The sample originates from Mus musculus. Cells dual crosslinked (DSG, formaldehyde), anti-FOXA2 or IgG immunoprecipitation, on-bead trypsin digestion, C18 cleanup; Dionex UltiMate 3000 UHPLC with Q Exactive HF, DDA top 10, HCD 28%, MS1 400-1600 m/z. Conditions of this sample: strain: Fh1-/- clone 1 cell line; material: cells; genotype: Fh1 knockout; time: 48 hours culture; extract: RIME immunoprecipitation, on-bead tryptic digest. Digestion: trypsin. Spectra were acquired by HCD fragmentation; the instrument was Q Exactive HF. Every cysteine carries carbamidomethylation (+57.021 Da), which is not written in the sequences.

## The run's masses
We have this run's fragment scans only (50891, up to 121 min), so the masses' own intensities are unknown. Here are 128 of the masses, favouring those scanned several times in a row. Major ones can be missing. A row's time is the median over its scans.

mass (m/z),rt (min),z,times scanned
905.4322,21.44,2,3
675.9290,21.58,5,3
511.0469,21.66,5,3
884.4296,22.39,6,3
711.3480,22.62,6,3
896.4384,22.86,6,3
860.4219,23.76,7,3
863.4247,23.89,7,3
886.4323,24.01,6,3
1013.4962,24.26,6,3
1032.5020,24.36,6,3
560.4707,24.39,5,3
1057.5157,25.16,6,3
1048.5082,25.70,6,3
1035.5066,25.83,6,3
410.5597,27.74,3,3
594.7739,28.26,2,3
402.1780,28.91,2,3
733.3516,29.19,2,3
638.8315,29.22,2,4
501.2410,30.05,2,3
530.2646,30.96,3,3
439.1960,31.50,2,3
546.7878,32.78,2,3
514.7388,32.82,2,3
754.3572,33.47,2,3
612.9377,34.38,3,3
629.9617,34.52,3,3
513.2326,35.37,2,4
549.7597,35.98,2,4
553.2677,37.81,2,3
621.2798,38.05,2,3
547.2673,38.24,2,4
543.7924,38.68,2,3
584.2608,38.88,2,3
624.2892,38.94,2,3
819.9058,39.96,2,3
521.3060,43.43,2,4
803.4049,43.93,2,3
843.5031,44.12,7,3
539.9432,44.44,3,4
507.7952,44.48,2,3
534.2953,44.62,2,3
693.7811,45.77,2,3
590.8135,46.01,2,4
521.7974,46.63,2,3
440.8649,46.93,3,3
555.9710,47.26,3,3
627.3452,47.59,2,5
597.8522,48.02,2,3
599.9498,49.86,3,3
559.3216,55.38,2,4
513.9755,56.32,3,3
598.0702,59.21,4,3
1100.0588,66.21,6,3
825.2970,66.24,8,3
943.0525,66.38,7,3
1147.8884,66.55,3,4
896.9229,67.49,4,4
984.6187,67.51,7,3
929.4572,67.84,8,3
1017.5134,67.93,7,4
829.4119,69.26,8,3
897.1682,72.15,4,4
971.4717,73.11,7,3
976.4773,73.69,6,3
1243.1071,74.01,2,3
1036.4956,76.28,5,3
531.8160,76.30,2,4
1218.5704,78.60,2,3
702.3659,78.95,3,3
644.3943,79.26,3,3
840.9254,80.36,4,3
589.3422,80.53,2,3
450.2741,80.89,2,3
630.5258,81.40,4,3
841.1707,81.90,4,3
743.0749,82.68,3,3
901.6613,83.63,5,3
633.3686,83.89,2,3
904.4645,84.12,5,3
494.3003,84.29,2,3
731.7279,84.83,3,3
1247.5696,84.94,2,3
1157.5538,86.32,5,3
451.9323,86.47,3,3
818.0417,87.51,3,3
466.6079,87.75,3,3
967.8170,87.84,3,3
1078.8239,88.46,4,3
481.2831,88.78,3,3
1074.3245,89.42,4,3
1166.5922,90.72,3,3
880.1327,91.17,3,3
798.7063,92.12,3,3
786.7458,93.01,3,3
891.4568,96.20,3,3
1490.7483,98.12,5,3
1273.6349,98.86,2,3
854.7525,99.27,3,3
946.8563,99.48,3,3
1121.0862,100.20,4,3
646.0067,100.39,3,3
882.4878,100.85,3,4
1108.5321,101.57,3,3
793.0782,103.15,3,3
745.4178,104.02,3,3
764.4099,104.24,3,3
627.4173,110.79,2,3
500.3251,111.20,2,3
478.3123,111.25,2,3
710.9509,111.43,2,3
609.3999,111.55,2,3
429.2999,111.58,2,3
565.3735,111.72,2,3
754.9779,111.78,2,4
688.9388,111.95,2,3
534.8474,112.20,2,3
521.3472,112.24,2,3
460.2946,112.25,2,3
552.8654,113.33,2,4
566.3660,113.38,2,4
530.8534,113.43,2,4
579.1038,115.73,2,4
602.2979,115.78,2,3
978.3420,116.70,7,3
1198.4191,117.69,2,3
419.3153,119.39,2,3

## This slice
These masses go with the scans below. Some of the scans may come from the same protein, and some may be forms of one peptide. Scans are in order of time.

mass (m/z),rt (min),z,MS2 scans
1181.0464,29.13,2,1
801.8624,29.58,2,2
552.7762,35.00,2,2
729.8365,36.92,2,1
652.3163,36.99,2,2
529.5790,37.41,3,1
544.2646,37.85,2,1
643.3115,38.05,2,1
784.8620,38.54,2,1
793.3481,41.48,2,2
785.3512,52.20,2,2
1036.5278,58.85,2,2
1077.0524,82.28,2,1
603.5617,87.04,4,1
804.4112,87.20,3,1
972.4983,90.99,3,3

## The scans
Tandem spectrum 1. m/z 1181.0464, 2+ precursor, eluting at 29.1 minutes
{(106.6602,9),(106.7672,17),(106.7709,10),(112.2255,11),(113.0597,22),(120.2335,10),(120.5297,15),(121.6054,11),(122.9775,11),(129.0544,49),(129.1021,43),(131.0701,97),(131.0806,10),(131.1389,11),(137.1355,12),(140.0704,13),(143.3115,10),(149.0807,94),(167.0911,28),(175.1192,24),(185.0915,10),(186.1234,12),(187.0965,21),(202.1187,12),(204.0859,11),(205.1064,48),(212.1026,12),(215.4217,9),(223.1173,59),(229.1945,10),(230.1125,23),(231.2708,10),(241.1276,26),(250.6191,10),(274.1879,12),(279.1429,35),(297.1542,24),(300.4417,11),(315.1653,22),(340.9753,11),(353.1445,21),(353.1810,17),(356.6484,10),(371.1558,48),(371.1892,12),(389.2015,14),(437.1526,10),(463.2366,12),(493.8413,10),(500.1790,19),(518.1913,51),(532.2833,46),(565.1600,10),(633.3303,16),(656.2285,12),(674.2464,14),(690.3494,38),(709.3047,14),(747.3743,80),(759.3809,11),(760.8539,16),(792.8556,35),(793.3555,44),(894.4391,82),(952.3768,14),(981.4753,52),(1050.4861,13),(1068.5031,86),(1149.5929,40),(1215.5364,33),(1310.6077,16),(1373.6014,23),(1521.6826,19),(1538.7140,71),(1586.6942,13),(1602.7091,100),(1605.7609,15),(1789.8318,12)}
Possible identities: {"TSYSYRQTSAM(+15.99)SSFGGTGGGSVR isolated at M+1": 0.90}
Protein: Keratin, type I cytoskeletal 19 (Krt19, P19001) (or a close relative)
What each peak is:
175.1192	y1
274.1879	y2
532.2833	y6
633.3303	y7
690.3494	y8
747.3743	y9
894.4391	y10
981.4753	y11
1068.5031	y12
1215.5364	y13
1373.6014	y15
1602.7091	y17
1050.4861	y12-H2O
1538.7140	y17-CH4SO
792.8556	y17-H2O 2+
793.3555	y17-NH3 2+

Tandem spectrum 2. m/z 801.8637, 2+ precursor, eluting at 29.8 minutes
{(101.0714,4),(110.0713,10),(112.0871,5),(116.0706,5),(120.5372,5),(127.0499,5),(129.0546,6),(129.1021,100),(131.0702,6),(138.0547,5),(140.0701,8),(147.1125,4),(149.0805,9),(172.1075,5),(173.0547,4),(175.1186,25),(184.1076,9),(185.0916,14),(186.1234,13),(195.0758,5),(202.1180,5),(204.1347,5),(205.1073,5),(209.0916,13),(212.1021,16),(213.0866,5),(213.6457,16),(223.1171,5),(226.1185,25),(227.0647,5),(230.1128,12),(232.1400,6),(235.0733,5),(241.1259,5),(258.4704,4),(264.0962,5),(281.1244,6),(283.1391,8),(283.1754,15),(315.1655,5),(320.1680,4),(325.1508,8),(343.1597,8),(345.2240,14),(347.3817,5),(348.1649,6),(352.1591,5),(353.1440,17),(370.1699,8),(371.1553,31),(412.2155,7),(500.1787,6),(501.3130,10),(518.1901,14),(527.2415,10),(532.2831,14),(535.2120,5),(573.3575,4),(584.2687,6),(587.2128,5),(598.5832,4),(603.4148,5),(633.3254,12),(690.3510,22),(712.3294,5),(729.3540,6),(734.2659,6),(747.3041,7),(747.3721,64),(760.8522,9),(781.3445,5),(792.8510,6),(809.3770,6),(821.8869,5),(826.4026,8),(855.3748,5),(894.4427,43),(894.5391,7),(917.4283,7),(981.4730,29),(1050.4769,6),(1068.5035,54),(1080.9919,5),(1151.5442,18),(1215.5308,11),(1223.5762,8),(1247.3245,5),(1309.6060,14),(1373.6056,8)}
Possible identities: {"QTSAM(+15.99)SSFGGTGGGSVR": 0.99}
Protein: Keratin, type I cytoskeletal 19 (Krt19, P19001) (or a close relative)
What each peak is:
175.1186	y1
532.2831	y6
633.3254	y7
690.3510	y8
747.3721	y9
894.4427	y10
981.4730	y11
1068.5035	y12
1215.5308	y13
1373.6056	y15
230.1128	b2
535.2120	b5
1151.5442	y13-CH4SO
1309.6060	y15-CH4SO
212.1021	b2-H2O
213.0866	b2-NH3
370.1699	b4-H2O
371.1553	b4-NH3
518.1901	b5-NH3
101.0714	a1
202.1180	a2
792.8510	precursor-H2O 2+
235.0733	internal M(+15.99)S
112.0871	R-NH3 immonium

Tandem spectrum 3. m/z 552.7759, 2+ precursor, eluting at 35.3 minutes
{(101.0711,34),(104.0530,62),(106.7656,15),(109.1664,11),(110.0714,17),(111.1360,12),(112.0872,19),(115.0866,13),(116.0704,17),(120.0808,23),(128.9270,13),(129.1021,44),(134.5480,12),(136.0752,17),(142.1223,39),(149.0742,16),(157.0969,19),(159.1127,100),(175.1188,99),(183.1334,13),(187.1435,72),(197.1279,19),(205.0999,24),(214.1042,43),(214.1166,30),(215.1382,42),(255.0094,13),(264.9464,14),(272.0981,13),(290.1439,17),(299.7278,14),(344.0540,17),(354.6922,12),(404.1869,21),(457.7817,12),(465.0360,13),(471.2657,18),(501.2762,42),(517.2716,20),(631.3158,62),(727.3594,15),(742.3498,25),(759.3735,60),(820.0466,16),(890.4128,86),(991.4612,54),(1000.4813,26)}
Possible identities: {"ITMQNLNDR": 0.50, "LTMQNLNDR": 0.50}
Mass alone cannot separate the I and L versions.
Protein: Keratin, type I cytoskeletal 19 (Krt19, P19001) (or a close relative)
What each peak is for the first candidate:
175.1188	y1
290.1439	y2
404.1869	y3
517.2716	y4
631.3158	y5
759.3735	y6
890.4128	y7
991.4612	y8
215.1382	b2
742.3498	y6-NH3
197.1279	b2-H2O
187.1435	a2
101.0711	Q immonium
104.0530	M immonium
112.0872	R-NH3 immonium

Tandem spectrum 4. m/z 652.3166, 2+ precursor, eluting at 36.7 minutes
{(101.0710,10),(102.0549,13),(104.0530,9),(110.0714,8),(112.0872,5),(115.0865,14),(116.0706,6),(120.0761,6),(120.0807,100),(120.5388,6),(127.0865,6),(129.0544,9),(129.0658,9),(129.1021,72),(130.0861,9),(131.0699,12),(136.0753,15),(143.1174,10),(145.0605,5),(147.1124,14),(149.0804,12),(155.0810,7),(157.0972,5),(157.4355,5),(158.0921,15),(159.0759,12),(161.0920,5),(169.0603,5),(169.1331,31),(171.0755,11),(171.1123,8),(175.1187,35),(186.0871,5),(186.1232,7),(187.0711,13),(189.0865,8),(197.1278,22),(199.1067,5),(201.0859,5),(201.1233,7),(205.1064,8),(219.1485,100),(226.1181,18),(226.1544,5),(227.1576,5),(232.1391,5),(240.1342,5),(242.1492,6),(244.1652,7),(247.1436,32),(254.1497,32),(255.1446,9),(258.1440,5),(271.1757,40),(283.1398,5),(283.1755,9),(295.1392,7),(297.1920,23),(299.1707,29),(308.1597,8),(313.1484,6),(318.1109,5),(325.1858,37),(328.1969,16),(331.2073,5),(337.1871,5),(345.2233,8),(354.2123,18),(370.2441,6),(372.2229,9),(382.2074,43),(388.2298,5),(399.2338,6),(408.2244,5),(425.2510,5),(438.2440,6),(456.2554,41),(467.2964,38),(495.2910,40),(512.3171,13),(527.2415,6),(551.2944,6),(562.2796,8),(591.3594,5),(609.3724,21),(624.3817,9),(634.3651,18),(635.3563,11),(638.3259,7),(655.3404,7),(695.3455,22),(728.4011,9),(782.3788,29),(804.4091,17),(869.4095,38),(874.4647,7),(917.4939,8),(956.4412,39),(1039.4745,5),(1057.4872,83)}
Possible identities: {"FVTSSSGSYGGVR": 0.99}
Protein: Keratin, type I cytoskeletal 19 (Krt19, P19001) (or a close relative)
What each peak is:
175.1187	y1
331.2073	y3
388.2298	y4
551.2944	y5
638.3259	y6
695.3455	y7
782.3788	y8
869.4095	y9
956.4412	y10
1057.4872	y11
247.1436	b2
158.0921	y1-NH3
1039.4745	y11-H2O
219.1485	a2
112.0872	R-NH3 immonium
120.0807	F immonium
136.0753	Y immonium

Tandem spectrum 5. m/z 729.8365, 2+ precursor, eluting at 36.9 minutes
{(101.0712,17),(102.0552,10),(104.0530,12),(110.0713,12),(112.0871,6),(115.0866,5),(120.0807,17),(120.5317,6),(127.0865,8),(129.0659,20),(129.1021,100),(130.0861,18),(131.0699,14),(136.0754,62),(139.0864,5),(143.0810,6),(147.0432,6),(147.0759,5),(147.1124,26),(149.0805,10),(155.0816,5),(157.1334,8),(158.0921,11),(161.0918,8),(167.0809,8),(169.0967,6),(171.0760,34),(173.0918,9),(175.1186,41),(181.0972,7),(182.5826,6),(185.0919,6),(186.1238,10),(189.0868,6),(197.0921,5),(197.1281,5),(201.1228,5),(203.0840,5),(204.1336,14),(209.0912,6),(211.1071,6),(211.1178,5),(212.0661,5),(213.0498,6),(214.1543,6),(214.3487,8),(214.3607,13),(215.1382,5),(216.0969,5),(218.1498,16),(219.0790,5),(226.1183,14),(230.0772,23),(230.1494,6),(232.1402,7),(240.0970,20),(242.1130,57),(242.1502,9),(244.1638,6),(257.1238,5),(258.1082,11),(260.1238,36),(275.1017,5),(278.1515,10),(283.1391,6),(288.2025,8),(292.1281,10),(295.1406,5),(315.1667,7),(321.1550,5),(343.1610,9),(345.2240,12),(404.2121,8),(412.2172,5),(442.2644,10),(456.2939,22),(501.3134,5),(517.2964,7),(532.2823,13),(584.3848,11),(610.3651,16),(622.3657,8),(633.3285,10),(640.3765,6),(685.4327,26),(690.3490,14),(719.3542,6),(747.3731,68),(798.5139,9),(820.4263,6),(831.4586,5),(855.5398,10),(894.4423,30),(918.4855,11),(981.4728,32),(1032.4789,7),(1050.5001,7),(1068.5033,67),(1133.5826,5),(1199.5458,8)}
Against scan 2, this peptide measures about 144.05 Da lighter. Shared peaks include scan 2's y1, y6, y7, y8, y9, y10, y11 and y12.
Possible identities: {"TSAMSSFGGTGGGSVR": 0.99}
Protein: Keratin, type I cytoskeletal 19 (Krt19, P19001) (or a close relative)
What each peak is:
175.1186	y1
532.2823	y6
633.3285	y7
690.3490	y8
747.3731	y9
894.4423	y10
981.4728	y11
1068.5033	y12
1199.5458	y13
189.0868	b2
260.1238	b3
158.0921	y1-NH3
1050.5001	y12-H2O
171.0760	b2-H2O
242.1130	b3-H2O
161.0918	a2
216.0969	internal GGT
292.1281	internal SFG
104.0530	M immonium
112.0871	R-NH3 immonium
120.0807	F immonium

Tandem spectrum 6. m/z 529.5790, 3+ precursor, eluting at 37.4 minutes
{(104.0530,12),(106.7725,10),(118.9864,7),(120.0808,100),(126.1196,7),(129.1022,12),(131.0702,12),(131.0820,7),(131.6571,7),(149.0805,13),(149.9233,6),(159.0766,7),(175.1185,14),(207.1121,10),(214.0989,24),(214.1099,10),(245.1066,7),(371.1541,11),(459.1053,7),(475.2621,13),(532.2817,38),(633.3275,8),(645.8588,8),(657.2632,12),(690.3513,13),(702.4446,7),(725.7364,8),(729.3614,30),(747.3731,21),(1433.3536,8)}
Compared with scan 2, this peptide measures about 16.00 Da lighter. Shared peaks include that scan's y1, y6, y7, y8 and y9.
Possible identities: {"QTSAMSSFGGTGGGSVR": 0.90}
Protein: Keratin, type I cytoskeletal 19 (Krt19, P19001) (or a close relative)
What each peak is:
175.1185	y1
475.2621	y5
532.2817	y6
633.3275	y7
690.3513	y8
747.3731	y9
729.3614	y9-H2O
371.1541	b4-NH3
131.0820	internal SA-CO
159.0766	internal SA
104.0530	M immonium
120.0808	F immonium

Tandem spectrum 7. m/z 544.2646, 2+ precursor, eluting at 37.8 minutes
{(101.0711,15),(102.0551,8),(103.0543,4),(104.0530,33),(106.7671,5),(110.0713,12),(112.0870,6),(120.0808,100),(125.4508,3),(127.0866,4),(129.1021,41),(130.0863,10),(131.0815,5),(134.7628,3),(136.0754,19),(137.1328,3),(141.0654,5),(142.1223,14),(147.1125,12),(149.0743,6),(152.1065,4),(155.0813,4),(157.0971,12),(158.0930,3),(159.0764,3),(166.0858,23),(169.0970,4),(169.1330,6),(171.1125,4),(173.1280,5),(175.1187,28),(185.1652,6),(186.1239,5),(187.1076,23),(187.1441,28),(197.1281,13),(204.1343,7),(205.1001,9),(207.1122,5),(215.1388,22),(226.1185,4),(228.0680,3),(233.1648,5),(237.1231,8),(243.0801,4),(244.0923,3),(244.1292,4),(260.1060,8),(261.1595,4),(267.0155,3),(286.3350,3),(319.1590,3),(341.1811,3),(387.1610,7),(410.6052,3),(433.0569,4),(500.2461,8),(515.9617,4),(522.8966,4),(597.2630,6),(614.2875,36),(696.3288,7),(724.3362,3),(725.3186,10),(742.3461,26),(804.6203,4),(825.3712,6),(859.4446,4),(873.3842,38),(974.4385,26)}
Possible identities: {"ITMQNLN(-17.03)DR": 0.35, "LTMQNLN(-17.03)DR": 0.35}
Mass alone cannot separate the I and L versions.
Protein: Keratin, type I cytoskeletal 19 (Krt19, P19001) (or a close relative), if the peptide is right
What each peak is for the first candidate:
175.1187	y1
387.1610	y3
500.2461	y4
614.2875	y5
742.3461	y6
873.3842	y7
974.4385	y8
215.1388	b2
158.0930	y1-NH3
597.2630	y5-NH3
724.3362	y6-H2O
725.3186	y6-NH3
197.1281	b2-H2O
187.1441	a2
101.0711	Q immonium
104.0530	M immonium
112.0870	R-NH3 immonium

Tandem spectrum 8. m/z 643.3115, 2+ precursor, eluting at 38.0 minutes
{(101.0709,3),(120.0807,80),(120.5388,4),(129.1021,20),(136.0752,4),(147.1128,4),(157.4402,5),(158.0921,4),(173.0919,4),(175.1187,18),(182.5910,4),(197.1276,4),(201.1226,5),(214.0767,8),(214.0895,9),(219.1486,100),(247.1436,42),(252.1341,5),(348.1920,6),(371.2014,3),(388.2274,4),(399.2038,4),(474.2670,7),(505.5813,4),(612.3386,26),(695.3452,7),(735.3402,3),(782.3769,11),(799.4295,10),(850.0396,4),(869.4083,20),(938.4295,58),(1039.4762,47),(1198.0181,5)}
Relative to scan 4, this peptide measures about 18.01 Da lighter. Recurring here: scan 4's b2, y1, y4, y7, y8 and y9. Moved by the same mass: scan 4's y10 to 938.4295, y11 to 1039.4762.
Possible identities: {"FVTS(-18.01)SSGSYGGVR": 0.90}
Protein: Keratin, type I cytoskeletal 19 (Krt19, P19001) (or a close relative)
What each peak is:
175.1187	y1
388.2274	y4
695.3452	y7
782.3769	y8
869.4083	y9
938.4295	y10
1039.4762	y11
247.1436	b2
348.1920	b3
158.0921	y1-NH3
371.2014	y4-NH3
399.2038	b4-H2O
219.1486	a2
201.1226	internal VT
120.0807	F immonium
136.0752	Y immonium

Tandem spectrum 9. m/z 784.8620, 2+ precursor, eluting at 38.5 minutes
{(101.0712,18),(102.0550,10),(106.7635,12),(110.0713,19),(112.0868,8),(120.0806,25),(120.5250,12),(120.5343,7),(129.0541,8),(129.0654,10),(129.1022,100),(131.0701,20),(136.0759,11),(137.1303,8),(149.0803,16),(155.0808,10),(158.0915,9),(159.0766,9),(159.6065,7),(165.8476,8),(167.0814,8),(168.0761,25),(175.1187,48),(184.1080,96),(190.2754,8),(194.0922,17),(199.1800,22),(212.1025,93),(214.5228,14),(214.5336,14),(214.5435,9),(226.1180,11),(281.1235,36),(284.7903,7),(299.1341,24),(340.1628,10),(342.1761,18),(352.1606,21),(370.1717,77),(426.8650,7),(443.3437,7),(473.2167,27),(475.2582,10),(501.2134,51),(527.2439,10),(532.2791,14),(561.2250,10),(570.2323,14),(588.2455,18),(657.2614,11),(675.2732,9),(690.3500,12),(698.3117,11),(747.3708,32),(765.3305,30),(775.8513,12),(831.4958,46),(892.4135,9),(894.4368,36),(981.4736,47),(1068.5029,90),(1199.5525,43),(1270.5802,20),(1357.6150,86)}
Relative to scan 6, this peptide measures about 18.01 Da lighter. Recurring here: that scan's y1, y5, y6, y8 and y9.
Possible identities: {"QT(-18.01)SAMSSFGGTGGGSVR": 0.85}
Protein: Keratin, type I cytoskeletal 19 (Krt19, P19001) (or a close relative)
What each peak is:
175.1187	y1
475.2582	y5
532.2791	y6
690.3500	y8
747.3708	y9
894.4368	y10
981.4736	y11
1068.5029	y12
1199.5525	y13
1270.5802	y14
1357.6150	y15
212.1025	b2
299.1341	b3
370.1717	b4
501.2134	b5
588.2455	b6
675.2732	b7
158.0915	y1-NH3
194.0922	b2-H2O
281.1235	b3-H2O
352.1606	b4-H2O
570.2323	b6-H2O
657.2614	b7-H2O
101.0712	a1
184.1080	a2
342.1761	a4
473.2167	a5
775.8513	precursor-H2O 2+
159.0766	internal SA
112.0868	R-NH3 immonium
120.0806	F immonium

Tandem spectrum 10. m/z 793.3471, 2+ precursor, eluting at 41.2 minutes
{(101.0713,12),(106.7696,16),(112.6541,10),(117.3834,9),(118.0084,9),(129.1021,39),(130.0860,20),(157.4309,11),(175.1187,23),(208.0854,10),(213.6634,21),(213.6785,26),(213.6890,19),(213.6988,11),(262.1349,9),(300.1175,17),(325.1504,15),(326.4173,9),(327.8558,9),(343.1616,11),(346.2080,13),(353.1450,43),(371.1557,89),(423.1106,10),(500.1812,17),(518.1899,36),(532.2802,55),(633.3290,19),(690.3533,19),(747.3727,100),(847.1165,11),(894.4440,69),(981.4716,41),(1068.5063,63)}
Relative to scan 2, this peptide measures about 17.03 Da lighter. Shared peaks include scan 2's y1, y6, y7, y8, y9, y10, y11 and y12. Moved by the same mass: scan 2's b5 to 518.1899.
Possible identities: {"(-17.03)-QTSAM(+15.99)SSFGGTGGGSVR": 0.99}
Protein: Keratin, type I cytoskeletal 19 (Krt19, P19001) (or a close relative)
What each peak is:
175.1187	y1
532.2802	y6
633.3290	y7
690.3533	y8
747.3727	y9
894.4440	y10
981.4716	y11
1068.5063	y12
300.1175	b3
371.1557	b4
518.1899	b5
353.1450	b4-H2O
500.1812	b5-H2O
343.1616	a4
101.0713	Q immonium

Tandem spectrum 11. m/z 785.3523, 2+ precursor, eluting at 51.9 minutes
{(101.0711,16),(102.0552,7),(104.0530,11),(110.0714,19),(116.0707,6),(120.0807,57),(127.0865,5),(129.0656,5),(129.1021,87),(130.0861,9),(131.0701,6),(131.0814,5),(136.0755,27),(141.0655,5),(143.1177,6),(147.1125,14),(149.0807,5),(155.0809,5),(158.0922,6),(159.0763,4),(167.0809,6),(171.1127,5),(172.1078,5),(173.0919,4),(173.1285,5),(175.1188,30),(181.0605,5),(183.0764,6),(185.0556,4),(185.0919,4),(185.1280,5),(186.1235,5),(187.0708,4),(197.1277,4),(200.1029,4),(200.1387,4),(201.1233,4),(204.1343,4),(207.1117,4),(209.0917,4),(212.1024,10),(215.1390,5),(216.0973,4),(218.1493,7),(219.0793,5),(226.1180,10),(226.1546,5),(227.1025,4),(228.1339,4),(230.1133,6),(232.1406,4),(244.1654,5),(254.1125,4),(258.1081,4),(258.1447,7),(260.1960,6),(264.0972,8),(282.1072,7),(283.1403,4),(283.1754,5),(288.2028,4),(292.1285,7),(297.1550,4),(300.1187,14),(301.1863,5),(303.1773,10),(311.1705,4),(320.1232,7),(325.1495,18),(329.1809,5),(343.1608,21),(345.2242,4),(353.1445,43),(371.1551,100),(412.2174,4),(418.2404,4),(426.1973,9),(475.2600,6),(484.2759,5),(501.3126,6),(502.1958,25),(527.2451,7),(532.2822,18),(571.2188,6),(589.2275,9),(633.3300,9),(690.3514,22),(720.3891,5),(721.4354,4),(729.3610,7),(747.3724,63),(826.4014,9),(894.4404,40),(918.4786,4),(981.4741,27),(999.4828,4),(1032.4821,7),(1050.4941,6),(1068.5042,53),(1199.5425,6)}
Against scan 10, this peptide measures about 15.99 Da lighter. Shared peaks include that scan's y1, y6, y7, y8, y9, y10, y11 and y12. Shifted by that mass: that scan's b5 to 502.1958.
Possible identities: {"(-17.03)-QTSAMSSFGGTGGGSVR": 0.99}
Protein: Keratin, type I cytoskeletal 19 (Krt19, P19001) (or a close relative)
What each peak is:
175.1188	y1
418.2404	y4
475.2600	y5
532.2822	y6
633.3300	y7
690.3514	y8
747.3724	y9
894.4404	y10
981.4741	y11
1068.5042	y12
1199.5425	y13
300.1187	b3
371.1551	b4
502.1958	b5
589.2275	b6
158.0922	y1-NH3
729.3610	y9-H2O
1050.4941	y12-H2O
282.1072	b3-H2O
353.1445	b4-H2O
571.2188	b6-H2O
185.0919	a2
343.1608	a4
131.0814	internal SA-CO
141.0655	internal SA-H2O
159.0763	internal SA
216.0973	internal GGT
219.0793	internal MS
292.1285	internal SFG
101.0711	Q immonium
104.0530	M immonium
120.0807	F immonium

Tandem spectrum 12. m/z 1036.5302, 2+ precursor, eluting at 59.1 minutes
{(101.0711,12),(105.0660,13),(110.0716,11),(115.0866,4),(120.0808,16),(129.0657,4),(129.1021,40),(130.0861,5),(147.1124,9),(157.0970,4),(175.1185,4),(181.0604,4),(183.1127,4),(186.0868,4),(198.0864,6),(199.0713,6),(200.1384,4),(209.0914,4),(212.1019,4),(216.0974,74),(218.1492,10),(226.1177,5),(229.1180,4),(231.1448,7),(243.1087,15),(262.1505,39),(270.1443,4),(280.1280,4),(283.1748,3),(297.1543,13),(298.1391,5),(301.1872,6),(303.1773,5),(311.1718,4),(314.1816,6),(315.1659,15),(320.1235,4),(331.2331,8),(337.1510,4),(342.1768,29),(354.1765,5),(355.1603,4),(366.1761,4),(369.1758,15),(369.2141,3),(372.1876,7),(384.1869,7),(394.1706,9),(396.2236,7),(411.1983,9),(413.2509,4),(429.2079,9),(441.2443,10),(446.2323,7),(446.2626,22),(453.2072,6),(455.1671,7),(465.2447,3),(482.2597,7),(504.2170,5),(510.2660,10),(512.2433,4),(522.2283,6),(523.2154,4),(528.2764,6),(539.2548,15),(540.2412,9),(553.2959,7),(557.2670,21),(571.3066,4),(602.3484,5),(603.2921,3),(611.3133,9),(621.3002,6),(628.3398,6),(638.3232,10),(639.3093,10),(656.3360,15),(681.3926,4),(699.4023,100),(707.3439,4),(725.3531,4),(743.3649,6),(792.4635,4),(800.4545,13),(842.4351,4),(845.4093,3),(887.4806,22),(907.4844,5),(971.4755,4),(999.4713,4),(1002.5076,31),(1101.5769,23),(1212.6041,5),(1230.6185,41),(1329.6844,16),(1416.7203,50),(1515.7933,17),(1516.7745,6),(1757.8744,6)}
Possible identities: {"SQVGGQVSVEVDSTPGVDLAK": 0.99}
Protein: Keratin, type I cytoskeletal 19 (Krt19, P19001) (or a close relative)
What each peak is:
147.1124	y1
218.1492	y2
331.2331	y3
446.2626	y4
602.3484	y6
699.4023	y7
800.4545	y8
887.4806	y9
1002.5076	y10
1101.5769	y11
1230.6185	y12
1329.6844	y13
1416.7203	y14
1515.7933	y15
1757.8744	y18
216.0974	b2
315.1659	b3
372.1876	b4
429.2079	b5
557.2670	b6
656.3360	b7
743.3649	b8
842.4351	b9
971.4755	b10
129.1021	y1-H2O
130.0861	y1-NH3
200.1384	y2-H2O
681.3926	y7-H2O
1212.6041	y12-H2O
198.0864	b2-H2O
199.0713	b2-NH3
297.1543	b3-H2O
298.1391	b3-NH3
354.1765	b4-H2O
355.1603	b4-NH3
411.1983	b5-H2O
539.2548	b6-H2O
540.2412	b6-NH3
638.3232	b7-H2O
639.3093	b7-NH3
725.3531	b8-H2O
628.3398	a7
157.0970	internal VG
186.0868	internal GQ
229.1180	internal VE
243.1087	internal GGQ
342.1768	internal QVGG
369.1758	internal PGVD
482.2597	internal PGVDL
553.2959	internal PGVDLA
101.0711	Q immonium

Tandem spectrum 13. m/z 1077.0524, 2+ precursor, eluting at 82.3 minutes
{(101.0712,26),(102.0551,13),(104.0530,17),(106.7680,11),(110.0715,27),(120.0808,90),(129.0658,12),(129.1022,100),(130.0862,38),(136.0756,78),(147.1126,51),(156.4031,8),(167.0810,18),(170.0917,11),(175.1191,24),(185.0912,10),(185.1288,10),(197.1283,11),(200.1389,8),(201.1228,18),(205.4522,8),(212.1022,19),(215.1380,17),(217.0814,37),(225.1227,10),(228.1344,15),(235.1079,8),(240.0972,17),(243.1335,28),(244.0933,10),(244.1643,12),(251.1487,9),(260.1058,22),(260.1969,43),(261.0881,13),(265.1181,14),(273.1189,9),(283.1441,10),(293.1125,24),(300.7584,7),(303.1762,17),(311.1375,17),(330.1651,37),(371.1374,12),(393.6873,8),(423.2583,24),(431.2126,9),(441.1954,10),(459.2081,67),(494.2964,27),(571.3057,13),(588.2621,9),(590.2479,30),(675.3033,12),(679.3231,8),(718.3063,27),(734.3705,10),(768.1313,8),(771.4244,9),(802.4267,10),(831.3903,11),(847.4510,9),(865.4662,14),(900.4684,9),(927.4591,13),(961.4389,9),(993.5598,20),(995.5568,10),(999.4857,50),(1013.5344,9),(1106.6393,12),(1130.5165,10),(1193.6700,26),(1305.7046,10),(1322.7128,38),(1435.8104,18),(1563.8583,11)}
Possible identities: {"TDLEMQIESLKEELAYLK": 0.99}
Protein: Keratin, type I cytoskeletal 19 (Krt19, P19001) (or a close relative)
What each peak is:
147.1126	y1
260.1969	y2
423.2583	y3
494.2964	y4
865.4662	y7
993.5598	y8
1106.6393	y9
1193.6700	y10
1322.7128	y11
1435.8104	y12
1563.8583	y13
217.0814	b2
330.1651	b3
459.2081	b4
590.2479	b5
718.3063	b6
831.3903	b7
129.1022	y1-H2O
130.0862	y1-NH3
847.4510	y7-H2O
441.1954	b4-H2O
431.2126	a4
185.1288	internal LA
201.1228	internal SL
215.1380	internal LE-CO
225.1227	internal LE-H2O
235.1079	internal AY
243.1335	internal LE
260.1058	internal MQ
261.0881	internal EM
101.0712	Q immonium
102.0551	E immonium
104.0530	M immonium
136.0756	Y immonium

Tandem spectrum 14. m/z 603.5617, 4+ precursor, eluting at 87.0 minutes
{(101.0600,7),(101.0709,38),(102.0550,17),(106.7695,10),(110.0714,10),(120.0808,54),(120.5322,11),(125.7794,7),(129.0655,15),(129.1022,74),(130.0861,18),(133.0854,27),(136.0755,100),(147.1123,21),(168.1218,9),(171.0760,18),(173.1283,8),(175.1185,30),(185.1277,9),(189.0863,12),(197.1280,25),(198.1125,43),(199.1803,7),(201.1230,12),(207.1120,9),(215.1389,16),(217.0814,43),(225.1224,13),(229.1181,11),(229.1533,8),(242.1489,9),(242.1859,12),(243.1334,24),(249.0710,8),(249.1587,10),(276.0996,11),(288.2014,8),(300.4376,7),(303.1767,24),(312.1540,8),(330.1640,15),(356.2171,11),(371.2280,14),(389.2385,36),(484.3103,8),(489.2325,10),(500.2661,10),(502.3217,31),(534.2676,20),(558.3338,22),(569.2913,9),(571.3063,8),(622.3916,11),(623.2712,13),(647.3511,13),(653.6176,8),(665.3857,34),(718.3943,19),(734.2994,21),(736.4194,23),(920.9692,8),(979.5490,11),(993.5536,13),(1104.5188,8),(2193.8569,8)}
Against scan 13, the neutral mass is about 258.13 Da heavier. Shared peaks include that scan's b2, b3 and y1.
Possible identities: {"TDLEM(+15.99)QIESLKEELAYLK(+114.03)K": 0.90}
Protein: Keratin, type I cytoskeletal 19 (Krt19, P19001) (or a close relative)
What each peak is:
147.1123	y1
389.2385	y2
502.3217	y3
665.3857	y4
736.4194	y5
217.0814	b2
330.1640	b3
734.2994	b6
129.1022	y1-H2O
130.0861	y1-NH3
371.2280	y2-H2O
484.3103	y3-H2O
312.1540	b3-H2O
189.0863	a2
500.2661	internal LKEE
101.0709	Q immonium
102.0550	E immonium
136.0755	Y immonium

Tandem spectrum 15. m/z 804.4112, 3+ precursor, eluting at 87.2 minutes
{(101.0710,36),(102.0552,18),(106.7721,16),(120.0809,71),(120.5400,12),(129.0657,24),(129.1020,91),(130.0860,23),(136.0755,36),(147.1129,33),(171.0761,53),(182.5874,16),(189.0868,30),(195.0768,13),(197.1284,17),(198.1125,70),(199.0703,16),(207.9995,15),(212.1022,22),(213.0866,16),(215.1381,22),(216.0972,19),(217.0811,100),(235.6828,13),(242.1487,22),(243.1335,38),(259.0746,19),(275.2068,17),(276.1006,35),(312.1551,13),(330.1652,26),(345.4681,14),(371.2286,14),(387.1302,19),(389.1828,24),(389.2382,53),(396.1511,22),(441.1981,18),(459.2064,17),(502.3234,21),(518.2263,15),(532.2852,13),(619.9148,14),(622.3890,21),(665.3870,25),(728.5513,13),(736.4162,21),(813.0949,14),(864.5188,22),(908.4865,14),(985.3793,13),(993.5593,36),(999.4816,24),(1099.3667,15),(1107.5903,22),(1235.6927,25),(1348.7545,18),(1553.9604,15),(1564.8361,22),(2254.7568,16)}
Same neutral mass as scan 14, in a different charge state and at about the same time. Recurring here: that scan's b2, b3, y1, y2, y3, y4 and y5.
Possible identities: {"TDLEM(+15.99)QIESLKEELAYLK(+114.03)K": 0.85}
Protein: Keratin, type I cytoskeletal 19 (Krt19, P19001) (or a close relative)
What each peak is:
147.1129	y1
389.2382	y2
502.3234	y3
665.3870	y4
736.4162	y5
1107.5903	y8
1235.6927	y9
1348.7545	y10
1564.8361	y12
217.0811	b2
330.1652	b3
459.2064	b4
129.1020	y1-H2O
130.0860	y1-NH3
371.2286	y2-H2O
199.0703	b2-H2O
312.1551	b3-H2O
441.1981	b4-H2O
189.0868	a2
389.1828	internal M(+15.99)QI
518.2263	internal LEM(+15.99)Q
101.0710	Q immonium
102.0552	E immonium
136.0755	Y immonium

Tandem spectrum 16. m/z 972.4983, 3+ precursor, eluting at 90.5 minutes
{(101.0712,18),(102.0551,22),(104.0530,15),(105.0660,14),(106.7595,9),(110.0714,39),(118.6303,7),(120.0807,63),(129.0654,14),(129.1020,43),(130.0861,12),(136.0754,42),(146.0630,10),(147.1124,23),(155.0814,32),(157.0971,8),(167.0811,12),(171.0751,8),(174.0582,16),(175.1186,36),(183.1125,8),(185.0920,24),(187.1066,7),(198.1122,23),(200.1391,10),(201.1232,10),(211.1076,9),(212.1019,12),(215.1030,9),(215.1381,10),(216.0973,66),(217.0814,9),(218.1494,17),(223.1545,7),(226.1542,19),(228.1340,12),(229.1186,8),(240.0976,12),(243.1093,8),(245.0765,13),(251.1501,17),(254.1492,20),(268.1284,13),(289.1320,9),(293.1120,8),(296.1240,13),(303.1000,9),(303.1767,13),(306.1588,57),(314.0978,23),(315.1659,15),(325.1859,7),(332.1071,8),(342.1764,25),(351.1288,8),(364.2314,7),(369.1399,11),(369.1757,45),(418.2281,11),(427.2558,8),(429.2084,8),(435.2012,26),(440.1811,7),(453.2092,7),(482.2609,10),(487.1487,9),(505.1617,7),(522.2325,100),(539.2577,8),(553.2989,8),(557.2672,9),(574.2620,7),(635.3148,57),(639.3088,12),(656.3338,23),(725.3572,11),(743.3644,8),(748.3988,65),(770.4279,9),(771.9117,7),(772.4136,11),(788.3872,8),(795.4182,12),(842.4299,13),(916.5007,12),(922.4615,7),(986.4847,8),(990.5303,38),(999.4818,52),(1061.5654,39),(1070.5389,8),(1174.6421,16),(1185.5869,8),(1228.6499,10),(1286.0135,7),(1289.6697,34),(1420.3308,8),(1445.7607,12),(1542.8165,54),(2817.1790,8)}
Compared with scan 12, the neutral mass is about 843.43 Da heavier. The peaks in common include that scan's b2, b3, b5, b6, b7, b8 and b9. Moved by the same mass: scan 12's y1 to 990.5303 (y7 here), y2 to 1061.5654 (y8 here), y3 to 1174.6421 (y9 here), y4 to 1289.6697 (y10 here), y6 to 1445.7607 (y12 here).
Possible identities: {"SQVGGQVSVEVDSTPGVDLAK(+114.04)ILSEMR": 0.90}
Protein: Keratin, type I cytoskeletal 19 (Krt19, P19001) (or a close relative)
What each peak is:
175.1186	y1
306.1588	y2
435.2012	y3
522.2325	y4
635.3148	y5
748.3988	y6
990.5303	y7
1061.5654	y8
1174.6421	y9
1289.6697	y10
1445.7607	y12
1542.8165	y13
771.9117	y13 2+
216.0973	b2
315.1659	b3
429.2084	b5
557.2672	b6
656.3338	b7
743.3644	b8
842.4299	b9
1070.5389	b11
1185.5869	b12
289.1320	y2-NH3
539.2577	b6-H2O
639.3088	b7-NH3
725.3572	b8-H2O
129.1020	internal VG-CO
155.0814	internal PG
157.0971	internal VG
183.1125	internal LS-H2O
187.1066	internal VS
200.1391	internal QV-CO
201.1232	internal LS
211.1076	internal VE-H2O
215.1030	internal VD
217.0814	internal SE
228.1340	internal QV
229.1186	internal VE
243.1093	internal GGQ
254.1492	internal PGV
342.1764	internal QVGG
369.1757	internal PGVD
482.2609	internal PGVDL
553.2989	internal PGVDLA
101.0712	Q immonium
102.0551	E immonium
104.0530	M immonium
772.4136	y13 2+ M+1

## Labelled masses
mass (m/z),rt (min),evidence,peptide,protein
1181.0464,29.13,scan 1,TSYSYRQTSAM(+15.99)SSFGGTGGGSVR isolated at M+1,Krt19 (or a close relative)
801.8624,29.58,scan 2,QTSAM(+15.99)SSFGGTGGGSVR,Krt19 (or a close relative)
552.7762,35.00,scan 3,ITMQNLNDR (I or L uncertain),Krt19 (or a close relative)
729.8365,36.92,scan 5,TSAMSSFGGTGGGSVR,Krt19 (or a close relative)
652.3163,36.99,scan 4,FVTSSSGSYGGVR,Krt19 (or a close relative)
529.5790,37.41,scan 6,QTSAMSSFGGTGGGSVR,Krt19 (or a close relative)
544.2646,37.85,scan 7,ITMQNLN(-17.03)DR (only a guess),"Krt19 (or a close relative), if the peptide is right"
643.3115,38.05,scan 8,FVTS(-18.01)SSGSYGGVR,Krt19 (or a close relative)
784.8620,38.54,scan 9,QT(-18.01)SAMSSFGGTGGGSVR,Krt19 (or a close relative)
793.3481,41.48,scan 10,(-17.03)-QTSAM(+15.99)SSFGGTGGGSVR,Krt19 (or a close relative)
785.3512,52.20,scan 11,(-17.03)-QTSAMSSFGGTGGGSVR,Krt19 (or a close relative)
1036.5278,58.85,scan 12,SQVGGQVSVEVDSTPGVDLAK,Krt19 (or a close relative)
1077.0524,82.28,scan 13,TDLEMQIESLKEELAYLK,Krt19 (or a close relative)
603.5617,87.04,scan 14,TDLEM(+15.99)QIESLKEELAYLK(+114.03)K,Krt19 (or a close relative)
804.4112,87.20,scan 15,TDLEM(+15.99)QIESLKEELAYLK(+114.03)K,Krt19 (or a close relative)
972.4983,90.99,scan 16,SQVGGQVSVEVDSTPGVDLAK(+114.04)ILSEMR,Krt19 (or a close relative)

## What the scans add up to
- Scans 1, 2, 3, 4, 5, 6, 8, 9, 10, 11, 12, 13, 14, 15 and 16: 9 peptides of Keratin, type I cytoskeletal 19 (Krt19, P19001). These scans cover residues 2-24, 52-64, 85-93, 201-219 and 230-256 of its 403 residues. 1 of the peptides could also come from a close relative. Scan 7 may belong here too.